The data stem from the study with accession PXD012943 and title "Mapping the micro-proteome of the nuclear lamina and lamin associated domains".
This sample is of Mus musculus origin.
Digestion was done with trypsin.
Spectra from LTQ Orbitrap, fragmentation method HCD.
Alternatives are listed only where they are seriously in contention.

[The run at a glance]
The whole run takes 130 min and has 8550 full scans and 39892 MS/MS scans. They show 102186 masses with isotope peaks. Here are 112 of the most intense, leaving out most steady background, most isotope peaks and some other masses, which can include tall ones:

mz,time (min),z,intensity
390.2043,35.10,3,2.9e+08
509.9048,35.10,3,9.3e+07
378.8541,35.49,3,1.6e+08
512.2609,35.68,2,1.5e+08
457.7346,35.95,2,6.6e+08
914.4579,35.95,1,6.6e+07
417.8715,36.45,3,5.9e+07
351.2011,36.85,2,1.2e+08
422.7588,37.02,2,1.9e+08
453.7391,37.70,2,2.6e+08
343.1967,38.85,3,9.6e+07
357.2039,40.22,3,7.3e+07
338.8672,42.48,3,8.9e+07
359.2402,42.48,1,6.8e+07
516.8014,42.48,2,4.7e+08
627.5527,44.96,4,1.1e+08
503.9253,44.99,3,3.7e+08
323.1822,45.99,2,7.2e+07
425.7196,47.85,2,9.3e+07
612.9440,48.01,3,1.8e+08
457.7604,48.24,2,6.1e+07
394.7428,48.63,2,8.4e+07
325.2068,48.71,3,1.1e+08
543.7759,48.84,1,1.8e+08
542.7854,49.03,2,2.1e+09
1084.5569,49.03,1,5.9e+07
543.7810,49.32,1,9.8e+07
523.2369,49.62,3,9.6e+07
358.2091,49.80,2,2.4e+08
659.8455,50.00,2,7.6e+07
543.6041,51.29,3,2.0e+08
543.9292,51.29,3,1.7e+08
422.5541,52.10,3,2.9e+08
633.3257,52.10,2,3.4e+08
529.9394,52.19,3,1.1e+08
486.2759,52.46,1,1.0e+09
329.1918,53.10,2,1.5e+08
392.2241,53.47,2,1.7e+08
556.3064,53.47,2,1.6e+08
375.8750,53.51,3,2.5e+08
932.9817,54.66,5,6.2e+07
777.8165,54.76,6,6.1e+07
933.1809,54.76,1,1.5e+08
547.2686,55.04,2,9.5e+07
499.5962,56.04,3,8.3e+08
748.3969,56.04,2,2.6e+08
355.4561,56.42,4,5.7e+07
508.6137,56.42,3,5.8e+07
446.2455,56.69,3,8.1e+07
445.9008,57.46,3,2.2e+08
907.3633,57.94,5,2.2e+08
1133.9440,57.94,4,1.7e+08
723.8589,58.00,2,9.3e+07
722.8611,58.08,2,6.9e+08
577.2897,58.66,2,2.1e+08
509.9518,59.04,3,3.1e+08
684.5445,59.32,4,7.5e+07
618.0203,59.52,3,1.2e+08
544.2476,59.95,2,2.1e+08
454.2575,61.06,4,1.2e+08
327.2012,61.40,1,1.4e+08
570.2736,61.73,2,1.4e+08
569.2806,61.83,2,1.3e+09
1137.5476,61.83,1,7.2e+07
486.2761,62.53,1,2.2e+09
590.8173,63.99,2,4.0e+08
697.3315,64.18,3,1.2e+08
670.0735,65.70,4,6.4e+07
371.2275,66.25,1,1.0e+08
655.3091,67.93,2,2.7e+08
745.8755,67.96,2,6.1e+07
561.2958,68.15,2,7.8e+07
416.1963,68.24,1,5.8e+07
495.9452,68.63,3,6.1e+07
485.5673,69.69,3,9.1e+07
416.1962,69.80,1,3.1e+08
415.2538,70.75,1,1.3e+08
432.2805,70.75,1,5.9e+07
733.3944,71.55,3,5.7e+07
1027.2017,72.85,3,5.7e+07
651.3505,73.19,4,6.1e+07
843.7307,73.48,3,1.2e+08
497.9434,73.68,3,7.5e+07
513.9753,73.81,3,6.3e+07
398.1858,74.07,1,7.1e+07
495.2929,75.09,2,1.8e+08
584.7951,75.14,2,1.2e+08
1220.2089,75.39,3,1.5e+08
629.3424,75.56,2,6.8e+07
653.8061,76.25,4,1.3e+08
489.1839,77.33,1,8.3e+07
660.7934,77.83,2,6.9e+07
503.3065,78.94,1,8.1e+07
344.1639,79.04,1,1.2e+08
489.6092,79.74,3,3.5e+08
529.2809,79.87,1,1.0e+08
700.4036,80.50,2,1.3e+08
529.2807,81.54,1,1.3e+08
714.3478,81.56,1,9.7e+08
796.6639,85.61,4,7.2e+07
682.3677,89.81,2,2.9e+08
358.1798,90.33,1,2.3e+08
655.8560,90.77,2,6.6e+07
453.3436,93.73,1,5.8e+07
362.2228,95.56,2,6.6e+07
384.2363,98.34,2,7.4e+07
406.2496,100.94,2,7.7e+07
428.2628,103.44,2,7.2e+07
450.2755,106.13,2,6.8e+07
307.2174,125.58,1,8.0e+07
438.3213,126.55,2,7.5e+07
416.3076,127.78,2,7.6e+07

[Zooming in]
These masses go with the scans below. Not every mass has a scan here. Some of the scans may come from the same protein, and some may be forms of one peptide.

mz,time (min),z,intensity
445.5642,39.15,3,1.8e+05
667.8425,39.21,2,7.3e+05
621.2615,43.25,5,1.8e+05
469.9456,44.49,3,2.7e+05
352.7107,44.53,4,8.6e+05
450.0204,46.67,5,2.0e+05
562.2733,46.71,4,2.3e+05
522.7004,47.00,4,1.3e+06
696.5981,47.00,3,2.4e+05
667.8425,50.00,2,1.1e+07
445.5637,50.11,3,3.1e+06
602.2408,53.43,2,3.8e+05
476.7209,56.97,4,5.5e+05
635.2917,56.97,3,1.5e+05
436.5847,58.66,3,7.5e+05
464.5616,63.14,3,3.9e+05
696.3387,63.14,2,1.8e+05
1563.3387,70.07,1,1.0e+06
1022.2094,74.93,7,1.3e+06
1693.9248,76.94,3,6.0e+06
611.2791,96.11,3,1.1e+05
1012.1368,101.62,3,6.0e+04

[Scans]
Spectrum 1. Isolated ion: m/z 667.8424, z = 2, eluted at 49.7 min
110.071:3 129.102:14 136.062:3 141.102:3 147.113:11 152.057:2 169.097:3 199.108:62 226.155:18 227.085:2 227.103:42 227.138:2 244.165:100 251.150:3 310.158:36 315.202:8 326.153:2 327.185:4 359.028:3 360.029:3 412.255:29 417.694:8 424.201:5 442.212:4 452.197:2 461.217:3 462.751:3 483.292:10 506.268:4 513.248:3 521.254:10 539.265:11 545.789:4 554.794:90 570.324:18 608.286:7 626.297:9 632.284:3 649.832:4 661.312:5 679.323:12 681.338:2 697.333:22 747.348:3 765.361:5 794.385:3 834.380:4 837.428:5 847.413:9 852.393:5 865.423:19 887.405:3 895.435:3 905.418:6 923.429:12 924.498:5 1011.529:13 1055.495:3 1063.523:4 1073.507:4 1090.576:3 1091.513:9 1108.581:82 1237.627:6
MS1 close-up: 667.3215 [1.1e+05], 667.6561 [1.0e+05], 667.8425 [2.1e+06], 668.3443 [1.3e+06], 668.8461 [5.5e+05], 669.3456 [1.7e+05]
Top candidate: PEPSK(bio)SAPAPK, 90%
From: Histone H2B type 1-B (H2bc3, Q64475)
Assignments:
ion	m/z
y1-H2O	129.102
AP-CO internal	141.102
y1	147.113
AP internal	169.097
a2	199.108
y2-H2O	226.155
b2	227.103
y2-NH3	227.138
y2	244.165
y3	315.202
y4	412.255
b6-H2O^2	417.694
SK(bio)-H2O internal	424.201
SK(bio) internal	442.212
y7^2	462.751
y5	483.292
y8^2	506.268
K(bio)SA internal	513.248
PSK(bio)-H2O internal	521.254
PSK(bio) internal	539.265
y9-H2O^2	545.789
y9^2	554.794
y6	570.324
PSK(bio)S internal	626.297
PSK(bio)SA internal	697.333
b5-H2O	747.348
b5	765.361
PSK(bio)SAP internal	794.385
b6-H2O	834.380
b6	852.393
a7	895.435
b7-H2O	905.418
b7	923.429
y7	924.498
y8	1011.529
a9	1063.523
b9-H2O	1073.507
y9-H2O	1090.576
b9	1091.513
y9	1108.581
y10	1237.627

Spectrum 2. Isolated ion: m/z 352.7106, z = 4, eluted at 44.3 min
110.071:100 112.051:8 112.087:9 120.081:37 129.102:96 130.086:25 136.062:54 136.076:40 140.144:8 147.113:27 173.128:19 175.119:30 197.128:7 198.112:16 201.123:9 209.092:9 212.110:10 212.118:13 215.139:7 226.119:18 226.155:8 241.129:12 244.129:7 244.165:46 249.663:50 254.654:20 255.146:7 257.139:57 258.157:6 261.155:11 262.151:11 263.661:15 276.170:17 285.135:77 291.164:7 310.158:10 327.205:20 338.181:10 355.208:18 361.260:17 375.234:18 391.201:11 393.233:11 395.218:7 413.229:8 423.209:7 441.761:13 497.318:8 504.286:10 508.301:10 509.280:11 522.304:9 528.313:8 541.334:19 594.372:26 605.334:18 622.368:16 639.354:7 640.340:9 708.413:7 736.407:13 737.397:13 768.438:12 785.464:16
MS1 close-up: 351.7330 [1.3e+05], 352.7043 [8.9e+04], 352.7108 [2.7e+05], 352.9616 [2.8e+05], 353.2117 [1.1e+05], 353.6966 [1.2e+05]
Top candidate: HFKLPTRPGLNK, 99%
From: Histone deacetylase complex subunit SAP30 (Sap30, O88574)
Assignments:
ion	m/z
immonium H	110.071
immonium R-NH3	112.087
immonium F	120.081
y1-H2O	129.102
y1-NH3	130.086
y1	147.113
b3-H2O^2	198.112
y2-NH3	244.129
b4-H2O^2	254.654
b4-NH3^2	255.146
a2	257.139
TR internal	258.157
y2	261.155
b4^2	263.661
FK internal	276.170
b2	285.135
PTR internal	355.208
y10^3	375.234
y7^2	393.233
b3-H2O	395.218
b3	413.229
y8^2	441.761
b4-H2O	508.301
PTRPG internal	509.280
y5	528.313
PTRPGL internal	622.368
y7-NH3	768.438
y7	785.464

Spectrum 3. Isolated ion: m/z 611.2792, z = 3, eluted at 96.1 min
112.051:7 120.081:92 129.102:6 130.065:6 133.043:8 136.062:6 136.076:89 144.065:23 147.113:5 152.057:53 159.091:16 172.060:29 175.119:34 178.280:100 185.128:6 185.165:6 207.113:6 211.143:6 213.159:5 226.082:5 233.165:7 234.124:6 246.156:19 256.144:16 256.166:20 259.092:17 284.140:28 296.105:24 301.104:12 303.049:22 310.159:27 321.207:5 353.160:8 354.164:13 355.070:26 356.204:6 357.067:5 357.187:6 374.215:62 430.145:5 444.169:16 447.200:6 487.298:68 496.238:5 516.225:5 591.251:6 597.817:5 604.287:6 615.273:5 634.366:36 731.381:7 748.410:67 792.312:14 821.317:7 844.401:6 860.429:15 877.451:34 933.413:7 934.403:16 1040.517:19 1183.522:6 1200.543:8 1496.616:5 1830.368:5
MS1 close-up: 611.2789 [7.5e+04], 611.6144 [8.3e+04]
Top candidate: FSNPWC(cam)YENFIQAR, 99%
From: ATP-dependent RNA helicase DHX8 (Dhx8, A2A4P0)
Assignments:
ion	m/z
immonium F	120.081
immonium C(cam)	133.043
immonium Y	136.076
immonium W	159.091
y1	175.119
a2	207.113
y2	246.156
PW-CO internal	256.144
PW internal	284.140
y3-H2O	356.204
y3-NH3	357.187
y3	374.215
PWC(cam) internal	444.169
y4	487.298
y5	634.366
y6-NH3	731.381
y6	748.410
b6	792.312
y7-NH3	860.429
y7	877.451
y8	1040.517
y9-NH3	1183.522
y9	1200.543

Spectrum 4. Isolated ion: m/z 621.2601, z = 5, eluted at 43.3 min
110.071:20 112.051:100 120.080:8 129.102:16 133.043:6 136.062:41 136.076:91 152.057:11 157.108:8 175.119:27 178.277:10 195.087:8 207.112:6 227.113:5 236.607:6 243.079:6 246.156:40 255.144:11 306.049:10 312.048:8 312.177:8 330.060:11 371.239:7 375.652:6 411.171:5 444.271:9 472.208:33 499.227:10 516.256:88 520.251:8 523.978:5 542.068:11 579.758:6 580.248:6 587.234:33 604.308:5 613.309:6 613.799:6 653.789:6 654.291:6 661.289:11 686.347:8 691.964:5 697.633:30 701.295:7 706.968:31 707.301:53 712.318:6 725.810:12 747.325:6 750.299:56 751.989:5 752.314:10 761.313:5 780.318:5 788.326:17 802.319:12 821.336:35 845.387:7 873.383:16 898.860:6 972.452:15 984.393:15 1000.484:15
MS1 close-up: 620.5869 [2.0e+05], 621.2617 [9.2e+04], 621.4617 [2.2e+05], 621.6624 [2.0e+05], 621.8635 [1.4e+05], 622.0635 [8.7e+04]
Top candidate: RPFDPNDRC(cam)YEC(cam)GEKGHYAYDC(cam)HR, 99%
From: Serine/arginine-rich splicing factor 7 (Srsf7, Q8BL97)
Assignments:
ion	m/z
immonium H	110.071
immonium F	120.080
immonium C(cam)	133.043
immonium Y	136.076
y1-H2O	157.108
y1	175.119
GH internal	195.087
y3^2	236.607
y2	312.177
y5^2	375.652
y6^2	411.171
y3	472.208
b4-NH3	499.227
b4	516.256
b9^2	579.758
y4	587.234
b5	613.309
y10^2	653.789
y10^2 M+1	654.291
b10^2	661.289
b17^3	706.968
b17^3 M+1	707.301
b11^2	725.810
y5	750.299
b18^3	761.313
y6	821.336
b14^2	898.860
y7	984.393

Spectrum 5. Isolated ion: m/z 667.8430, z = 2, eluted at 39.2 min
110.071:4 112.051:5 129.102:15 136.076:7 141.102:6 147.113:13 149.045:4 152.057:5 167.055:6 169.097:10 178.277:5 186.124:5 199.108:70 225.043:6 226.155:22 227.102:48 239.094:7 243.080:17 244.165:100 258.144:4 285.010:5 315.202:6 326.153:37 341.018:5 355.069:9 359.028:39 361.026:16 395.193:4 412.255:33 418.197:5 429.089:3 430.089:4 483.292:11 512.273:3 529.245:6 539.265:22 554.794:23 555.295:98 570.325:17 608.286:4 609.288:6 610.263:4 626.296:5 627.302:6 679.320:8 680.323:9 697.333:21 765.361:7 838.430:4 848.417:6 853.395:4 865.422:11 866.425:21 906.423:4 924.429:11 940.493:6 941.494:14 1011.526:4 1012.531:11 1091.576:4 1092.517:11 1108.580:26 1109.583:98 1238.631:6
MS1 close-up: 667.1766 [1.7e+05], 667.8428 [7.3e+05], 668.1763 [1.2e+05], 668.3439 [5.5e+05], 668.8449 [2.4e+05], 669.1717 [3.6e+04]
Same precursor as scan 1, but 11 min earlier. Shared peaks include scan 1's y2, y3, y4, y5, y6, y8, y9 and y9^2.
Top candidate: PEPSK(bio)SAPAPK, 90%
From: Histone H2B type 1-B (H2bc3, Q64475)
Assignments:
ion	m/z
y1-H2O	129.102
y1	147.113
a2	199.108
y2-H2O	226.155
b2	227.102
y2	244.165
y3	315.202
y4	412.255
y5	483.292
SK(bio)S internal	529.245
PSK(bio) internal	539.265
y9^2	554.794
y6	570.325
PSK(bio)S internal	626.296
PSK(bio)SA internal	697.333
b5	765.361
y8	1011.526
y9	1108.580

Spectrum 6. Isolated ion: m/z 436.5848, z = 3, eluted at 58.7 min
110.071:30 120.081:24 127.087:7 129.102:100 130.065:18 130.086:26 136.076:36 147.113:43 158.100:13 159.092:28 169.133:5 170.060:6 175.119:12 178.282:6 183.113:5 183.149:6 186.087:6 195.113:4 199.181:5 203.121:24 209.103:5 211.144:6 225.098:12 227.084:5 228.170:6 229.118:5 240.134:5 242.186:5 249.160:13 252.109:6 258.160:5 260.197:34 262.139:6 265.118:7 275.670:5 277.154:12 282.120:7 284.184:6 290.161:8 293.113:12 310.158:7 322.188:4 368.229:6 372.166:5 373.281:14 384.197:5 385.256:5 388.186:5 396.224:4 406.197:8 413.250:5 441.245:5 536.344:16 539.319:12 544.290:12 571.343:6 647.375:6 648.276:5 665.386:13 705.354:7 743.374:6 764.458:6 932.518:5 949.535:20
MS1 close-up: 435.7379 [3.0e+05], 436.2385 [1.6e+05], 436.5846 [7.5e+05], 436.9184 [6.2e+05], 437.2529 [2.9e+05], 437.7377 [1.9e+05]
Top candidate: MVKGQVEYLLK, 99%
From: Chromobox protein homolog 5 (Cbx5, Q61686)
Assignments:
ion	m/z
y1-H2O	129.102
y1-NH3	130.086
immonium Y	136.076
y1	147.113
a2	203.121
y2-H2O	242.186
y2	260.197
y3	373.281
EYL-H2O internal	388.186
EYL internal	406.197
VKGQ internal	413.250
y4	536.344
y9^2	539.319
b5	544.290
y5-H2O	647.375
y5	665.386
y6	764.458
y8	949.535

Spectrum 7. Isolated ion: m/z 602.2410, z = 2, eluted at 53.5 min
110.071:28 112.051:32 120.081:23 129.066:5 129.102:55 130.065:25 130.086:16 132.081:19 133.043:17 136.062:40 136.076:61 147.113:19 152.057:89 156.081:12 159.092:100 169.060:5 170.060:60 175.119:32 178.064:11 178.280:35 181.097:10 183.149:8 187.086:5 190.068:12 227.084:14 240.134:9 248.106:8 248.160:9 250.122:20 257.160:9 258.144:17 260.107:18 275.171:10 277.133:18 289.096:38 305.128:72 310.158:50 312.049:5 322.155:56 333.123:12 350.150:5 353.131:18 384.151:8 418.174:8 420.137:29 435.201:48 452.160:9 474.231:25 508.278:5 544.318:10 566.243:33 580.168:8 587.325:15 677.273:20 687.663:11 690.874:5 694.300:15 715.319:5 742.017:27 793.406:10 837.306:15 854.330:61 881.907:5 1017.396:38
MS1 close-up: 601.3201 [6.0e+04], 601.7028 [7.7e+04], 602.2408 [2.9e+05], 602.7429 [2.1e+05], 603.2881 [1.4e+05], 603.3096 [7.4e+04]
Top candidate: WYC(cam)QMC(cam)QK, 99%
From: DNA/RNA-binding protein KIN17 (Kin, Q8K339)
Assignments:
ion	m/z
y1-H2O	129.102
y1-NH3	130.086
immonium C(cam)	133.043
immonium Y	136.076
y1	147.113
immonium W	159.092
y2-H2O	257.160
y2-NH3	258.144
y2	275.171
a2	322.155
b2	350.150
y3-NH3	418.174
C(cam)QM internal	420.137
y3	435.201
YC(cam)Q internal	452.160
y4	566.243
C(cam)QMC(cam) internal	580.168
y5-NH3	677.273
y5	694.300
y6-NH3	837.306
y6	854.330
y7	1017.396

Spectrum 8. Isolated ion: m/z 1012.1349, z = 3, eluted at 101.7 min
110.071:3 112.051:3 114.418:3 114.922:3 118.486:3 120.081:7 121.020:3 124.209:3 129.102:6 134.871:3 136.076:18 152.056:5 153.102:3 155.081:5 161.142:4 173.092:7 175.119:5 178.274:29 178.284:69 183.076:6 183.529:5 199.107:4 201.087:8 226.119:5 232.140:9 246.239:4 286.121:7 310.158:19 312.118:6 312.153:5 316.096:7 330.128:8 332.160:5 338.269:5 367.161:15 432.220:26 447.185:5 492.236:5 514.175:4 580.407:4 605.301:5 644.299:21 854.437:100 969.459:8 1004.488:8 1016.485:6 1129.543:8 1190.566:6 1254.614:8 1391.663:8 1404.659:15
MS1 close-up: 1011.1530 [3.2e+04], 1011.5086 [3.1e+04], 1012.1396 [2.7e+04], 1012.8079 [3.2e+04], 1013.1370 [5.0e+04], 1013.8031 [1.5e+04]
Top candidate: EAEMDSIPMGLNK(bio)HWVDPLPDAEGR via the M+1 peak, 40%
From: ATP-dependent RNA helicase DHX8 (Dhx8, A2A4P0), if the peptide is right
Assignments:
ion	m/z
immonium H	110.071
a2	173.092
y1	175.119
b2-H2O	183.076
b2	201.087
y2	232.140
PMG internal	286.121
b3-H2O	312.118
VDP internal	312.153
b3	330.128
y4	432.220
K(bio)H internal	492.236
y6	644.299
y8	854.437
y9	969.459
y18^2	1129.543
y11	1254.614
y12	1391.663

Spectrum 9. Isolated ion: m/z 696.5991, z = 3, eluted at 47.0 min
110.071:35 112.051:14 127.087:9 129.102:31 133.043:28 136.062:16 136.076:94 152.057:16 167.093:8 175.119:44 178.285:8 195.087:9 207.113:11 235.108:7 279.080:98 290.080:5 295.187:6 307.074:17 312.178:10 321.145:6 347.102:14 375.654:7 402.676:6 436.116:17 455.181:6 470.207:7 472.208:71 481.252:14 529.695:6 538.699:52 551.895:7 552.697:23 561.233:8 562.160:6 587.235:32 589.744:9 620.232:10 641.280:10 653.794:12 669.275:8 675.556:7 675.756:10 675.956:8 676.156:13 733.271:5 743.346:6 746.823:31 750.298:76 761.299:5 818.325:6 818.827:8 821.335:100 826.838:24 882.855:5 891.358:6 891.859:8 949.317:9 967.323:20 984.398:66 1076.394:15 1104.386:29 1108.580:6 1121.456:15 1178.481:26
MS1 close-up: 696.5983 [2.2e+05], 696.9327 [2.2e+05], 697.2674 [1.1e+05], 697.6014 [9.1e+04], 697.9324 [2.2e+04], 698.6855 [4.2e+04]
Against scan 4, the neutral mass is about 1014.49 Da lighter. Shared peaks include scan 4's y2, y3, y4, y5, y5^2, y6, y7 and y10^2.
Top candidate: C(pyrocam)YEC(cam)GEKGHYAYDC(cam)HR, 75%
From: Serine/arginine-rich splicing factor 7 (Srsf7, Q8BL97), if the peptide is right
Assignments:
ion	m/z
immonium H	110.071
immonium C(cam)	133.043
immonium Y	136.076
GH-CO internal	167.093
y1	175.119
GH internal	195.087
YA-CO internal	207.113
YA internal	235.108
a2	279.080
EC(cam) internal	290.080
b2	307.074
y2	312.178
EC(cam)G internal	347.102
y5^2	375.654
b3	436.116
y3-NH3	455.181
y3	472.208
b9^2	552.697
y8^2	561.233
y4	587.235
y9^2	589.744
y10^2	653.794
y5-NH3	733.271
y12^2	746.823
y5	750.298
y13-NH3^2	818.325
y13-NH3^2 M+1	818.827
y6	821.335
y13^2	826.838
y14^2	891.358
y14^2 M+1	891.859
b8-H2O	949.317
b8	967.323
y7	984.398
a9	1076.394
b9	1104.386
y8	1121.456
y9	1178.481

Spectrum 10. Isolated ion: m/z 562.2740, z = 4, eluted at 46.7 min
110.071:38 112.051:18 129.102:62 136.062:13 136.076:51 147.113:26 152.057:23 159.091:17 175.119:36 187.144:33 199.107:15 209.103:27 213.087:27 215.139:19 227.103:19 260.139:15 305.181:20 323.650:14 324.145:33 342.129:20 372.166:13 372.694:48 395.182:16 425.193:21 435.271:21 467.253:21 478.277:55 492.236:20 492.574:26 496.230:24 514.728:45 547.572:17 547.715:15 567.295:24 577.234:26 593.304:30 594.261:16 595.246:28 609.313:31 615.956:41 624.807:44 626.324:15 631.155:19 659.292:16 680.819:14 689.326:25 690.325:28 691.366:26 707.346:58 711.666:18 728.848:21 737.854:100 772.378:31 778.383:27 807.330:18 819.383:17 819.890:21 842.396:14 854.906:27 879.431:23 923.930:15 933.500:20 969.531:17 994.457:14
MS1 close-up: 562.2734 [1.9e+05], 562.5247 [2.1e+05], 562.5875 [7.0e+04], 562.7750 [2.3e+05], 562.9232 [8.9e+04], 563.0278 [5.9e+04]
Top candidate: LTWHAYPEDAENKEKESAK, 99%
From: Chromobox protein homolog 5 (Cbx5, Q61686)
Assignments:
ion	m/z
immonium H	110.071
y1-H2O	129.102
immonium Y	136.076
y1	147.113
immonium W	159.091
a2	187.144
PE-CO internal	199.107
y4-NH3^2	209.103
b2	215.139
PE internal	227.103
y3	305.181
WH internal	324.145
PED internal	342.129
HAY internal	372.166
WHA internal	395.182
TWH internal	425.193
y8^2	467.253
y13^3	492.236
y13^3 M+1	492.574
TWHA internal	496.230
y10^2	567.295
b5	609.313
y16^3	615.956
y11^2	624.807
y12-NH3^2	680.819
y12^2	689.326
y6	691.366
y18^3	711.666
y13-H2O^2	728.848
y13^2	737.854
b6	772.378
y14^2	819.383
y14^2 M+1	819.890
y15^2	854.906
y8	933.500
Apparently also in the isolation window: HTGPNSPDTANDGFVR (3+), giving y1 175.119, y4 478.277, y5 593.304, b6 594.261, y6 707.346, y7 778.383, y8 879.431, y9 994.457

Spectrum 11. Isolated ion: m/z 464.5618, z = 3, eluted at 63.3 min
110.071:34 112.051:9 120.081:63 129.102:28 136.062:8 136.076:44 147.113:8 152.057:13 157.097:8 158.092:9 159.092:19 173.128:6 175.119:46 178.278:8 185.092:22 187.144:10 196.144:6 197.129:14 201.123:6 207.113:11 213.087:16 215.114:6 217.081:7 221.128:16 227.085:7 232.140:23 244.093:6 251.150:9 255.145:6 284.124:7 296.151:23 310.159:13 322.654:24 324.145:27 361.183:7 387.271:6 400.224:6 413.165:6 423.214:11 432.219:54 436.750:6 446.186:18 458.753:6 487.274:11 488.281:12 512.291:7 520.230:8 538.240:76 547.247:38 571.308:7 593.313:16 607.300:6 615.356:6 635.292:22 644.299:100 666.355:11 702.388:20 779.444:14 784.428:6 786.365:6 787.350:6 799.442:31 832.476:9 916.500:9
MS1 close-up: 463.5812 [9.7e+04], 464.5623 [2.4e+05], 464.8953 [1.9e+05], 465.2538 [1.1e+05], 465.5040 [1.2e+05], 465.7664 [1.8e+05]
Top candidate: HWVDPLPDAEGR, 99%
From: ATP-dependent RNA helicase DHX8 (Dhx8, A2A4P0)
Assignments:
ion	m/z
immonium H	110.071
y1-NH3	158.092
immonium W	159.092
y1	175.119
DP-CO internal	185.092
DP internal	213.087
y2-NH3	215.114
y2	232.140
PDA internal	284.124
a2	296.151
y6^2	322.654
b2	324.145
y3	361.183
PDAE internal	413.165
b3	423.214
y4	432.219
b4-H2O	520.230
b4	538.240
y5	547.247
a5	607.300
b5	635.292
y6	644.299

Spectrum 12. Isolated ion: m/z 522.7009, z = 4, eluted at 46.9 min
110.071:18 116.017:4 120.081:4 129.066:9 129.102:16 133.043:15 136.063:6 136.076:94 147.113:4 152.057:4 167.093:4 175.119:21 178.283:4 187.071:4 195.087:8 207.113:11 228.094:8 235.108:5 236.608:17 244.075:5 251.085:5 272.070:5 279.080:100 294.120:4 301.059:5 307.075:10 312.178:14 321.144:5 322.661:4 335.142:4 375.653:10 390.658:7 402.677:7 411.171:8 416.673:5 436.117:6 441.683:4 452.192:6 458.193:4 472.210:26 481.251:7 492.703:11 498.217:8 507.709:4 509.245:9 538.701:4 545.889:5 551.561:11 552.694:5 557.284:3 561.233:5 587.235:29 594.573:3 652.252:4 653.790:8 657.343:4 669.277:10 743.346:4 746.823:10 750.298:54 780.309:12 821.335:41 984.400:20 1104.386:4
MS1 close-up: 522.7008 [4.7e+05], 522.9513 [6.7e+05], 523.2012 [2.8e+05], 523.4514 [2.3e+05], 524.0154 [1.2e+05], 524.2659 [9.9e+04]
Compared with scan 4, the neutral mass is about 1014.49 Da lighter. Shared peaks include that scan's y3^2, y4, y5, y5^2, y6, y6^2, y7 and y10^2.
Top candidate: C(pyrocam)YEC(cam)GEKGHYAYDC(cam)HR, 75%
From: Serine/arginine-rich splicing factor 7 (Srsf7, Q8BL97), if the peptide is right
Assignments:
ion	m/z
immonium H	110.071
a1	116.017
immonium C(cam)	133.043
immonium Y	136.076
GH-CO internal	167.093
y1	175.119
GE internal	187.071
GH internal	195.087
YA-CO internal	207.113
y3-NH3^2	228.094
YA internal	235.108
y3^2	236.608
a2	279.080
y4^2	294.120
b2	307.075
y2	312.178
y5^2	375.653
y6^2	411.171
b3	436.117
y3	472.210
y7^2	492.703
y12^3	498.217
y13^3	551.561
b9^2	552.694
y8^2	561.233
y4	587.235
y14^3	594.573
y10^2	653.790
y12^2	746.823
y5	750.298
y6	821.335
y7	984.400
b9	1104.386

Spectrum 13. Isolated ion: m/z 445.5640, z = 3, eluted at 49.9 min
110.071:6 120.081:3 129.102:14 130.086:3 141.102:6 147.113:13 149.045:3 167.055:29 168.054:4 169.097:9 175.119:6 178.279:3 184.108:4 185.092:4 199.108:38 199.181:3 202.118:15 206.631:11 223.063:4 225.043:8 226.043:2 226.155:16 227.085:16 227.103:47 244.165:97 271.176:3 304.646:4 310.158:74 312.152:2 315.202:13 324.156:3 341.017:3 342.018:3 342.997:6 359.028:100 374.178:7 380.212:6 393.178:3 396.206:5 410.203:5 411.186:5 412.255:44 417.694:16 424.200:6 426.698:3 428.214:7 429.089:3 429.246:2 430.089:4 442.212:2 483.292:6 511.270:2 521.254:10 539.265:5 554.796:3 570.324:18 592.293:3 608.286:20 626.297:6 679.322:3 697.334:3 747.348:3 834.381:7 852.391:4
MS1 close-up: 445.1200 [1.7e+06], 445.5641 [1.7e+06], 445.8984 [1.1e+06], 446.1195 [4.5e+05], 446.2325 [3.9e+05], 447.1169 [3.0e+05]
Same neutral mass as scan 1, in a different charge state and at about the same time. Recurring here: that scan's b6, y1, y2, y3, y4, y5, y6 and y9^2.
Top candidate: PEPSK(bio)SAPAPK, 90%
From: Histone H2B type 1-B (H2bc3, Q64475)
Assignments:
ion	m/z
y1-H2O	129.102
y1-NH3	130.086
AP-CO internal	141.102
y1	147.113
AP internal	169.097
PS internal	185.092
a2	199.108
y4^2	206.631
y2-H2O	226.155
b2	227.103
y2	244.165
y3	315.202
b3	324.156
b5-H2O^2	374.178
b4-H2O	393.178
b4	411.186
y4	412.255
b6-H2O^2	417.694
SK(bio)-H2O internal	424.200
b6^2	426.698
SK(bio) internal	442.212
y5	483.292
PSK(bio)-H2O internal	521.254
PSK(bio) internal	539.265
y9^2	554.796
y6	570.324
PSK(bio)S internal	626.297
PSK(bio)SA internal	697.334
b5-H2O	747.348
b6-H2O	834.381
b6	852.391

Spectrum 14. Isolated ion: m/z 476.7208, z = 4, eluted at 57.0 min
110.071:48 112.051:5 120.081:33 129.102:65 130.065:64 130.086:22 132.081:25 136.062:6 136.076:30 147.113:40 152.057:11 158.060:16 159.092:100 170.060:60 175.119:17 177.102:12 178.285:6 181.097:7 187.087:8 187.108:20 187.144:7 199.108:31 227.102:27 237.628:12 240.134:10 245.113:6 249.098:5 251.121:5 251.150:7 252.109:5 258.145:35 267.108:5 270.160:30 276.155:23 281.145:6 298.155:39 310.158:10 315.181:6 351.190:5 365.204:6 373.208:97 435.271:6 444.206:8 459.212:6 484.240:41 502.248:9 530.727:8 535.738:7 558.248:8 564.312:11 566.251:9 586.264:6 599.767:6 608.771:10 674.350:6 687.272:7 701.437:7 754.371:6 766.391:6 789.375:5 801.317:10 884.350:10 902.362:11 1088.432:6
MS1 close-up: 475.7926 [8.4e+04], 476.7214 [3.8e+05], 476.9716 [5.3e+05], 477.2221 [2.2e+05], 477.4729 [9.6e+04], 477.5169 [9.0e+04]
Top candidate: WKGFSEEHNTWEPEK, 99%
From: Chromobox protein homolog 5 (Cbx5, Q61686)
Assignments:
ion	m/z
immonium H	110.071
immonium F	120.081
y1-H2O	129.102
y1-NH3	130.086
y1	147.113
immonium W	159.092
y3^2	187.108
EP-CO internal	199.108
EP internal	227.102
EH-H2O internal	249.098
HN internal	252.109
y2-H2O	258.145
EH internal	267.108
y2	276.155
b2-NH3	298.155
b2	315.181
y3	373.208
y4-H2O	484.240
y4	502.248
b9^2	558.248
b10-H2O^2	599.767
b10^2	608.771
y6	789.375

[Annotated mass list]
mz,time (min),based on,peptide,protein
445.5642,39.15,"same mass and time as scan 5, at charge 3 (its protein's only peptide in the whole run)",PEPSK(bio)SAPAPK,H2bc3 (rests on one peptide)
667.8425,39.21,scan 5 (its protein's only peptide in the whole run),PEPSK(bio)SAPAPK,H2bc3 (rests on one peptide)
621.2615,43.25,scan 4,RPFDPNDRC(cam)YEC(cam)GEKGHYAYDC(cam)HR,Srsf7
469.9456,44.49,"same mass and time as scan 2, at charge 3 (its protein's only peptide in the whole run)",HFKLPTRPGLNK,Sap30 (rests on one peptide)
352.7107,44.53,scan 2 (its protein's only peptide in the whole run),HFKLPTRPGLNK,Sap30 (rests on one peptide)
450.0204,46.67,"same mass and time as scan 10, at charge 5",LTWHAYPEDAENKEKESAK,Cbx5
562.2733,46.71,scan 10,LTWHAYPEDAENKEKESAK,Cbx5
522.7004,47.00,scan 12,C(pyrocam)YEC(cam)GEKGHYAYDC(cam)HR (uncertain),"Srsf7, if the peptide is right"
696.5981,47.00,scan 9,C(pyrocam)YEC(cam)GEKGHYAYDC(cam)HR (uncertain),"Srsf7, if the peptide is right"
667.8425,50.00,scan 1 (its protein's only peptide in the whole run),PEPSK(bio)SAPAPK,H2bc3 (rests on one peptide)
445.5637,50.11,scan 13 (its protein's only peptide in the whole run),PEPSK(bio)SAPAPK,H2bc3 (rests on one peptide)
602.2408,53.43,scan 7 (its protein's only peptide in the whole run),WYC(cam)QMC(cam)QK,Kin (rests on one peptide)
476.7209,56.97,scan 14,WKGFSEEHNTWEPEK,Cbx5
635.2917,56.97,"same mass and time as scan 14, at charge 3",WKGFSEEHNTWEPEK,Cbx5
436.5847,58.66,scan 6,MVKGQVEYLLK,Cbx5
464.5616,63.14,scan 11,HWVDPLPDAEGR,Dhx8
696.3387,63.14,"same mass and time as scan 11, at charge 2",HWVDPLPDAEGR,Dhx8
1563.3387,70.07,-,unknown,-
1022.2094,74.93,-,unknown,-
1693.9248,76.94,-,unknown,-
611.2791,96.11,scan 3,FSNPWC(cam)YENFIQAR,Dhx8
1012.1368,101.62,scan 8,EAEMDSIPMGLNK(bio)HWVDPLPDAEGR via the M+1 peak (only a guess),"Dhx8, if the peptide is right"

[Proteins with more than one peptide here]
- Scans 3 and 11: 2 peptides of ATP-dependent RNA helicase DHX8 (Dhx8, A2A4P0). These scans cover residues 532-543 and 1081-1094 of its 1244 residues. Scan 8 may belong here too.
- Scans 6, 10 and 14: 3 peptides of Chromobox protein homolog 5 (Cbx5, Q61686). These scans cover residues 30-55 and 172-190 of its 191 residues.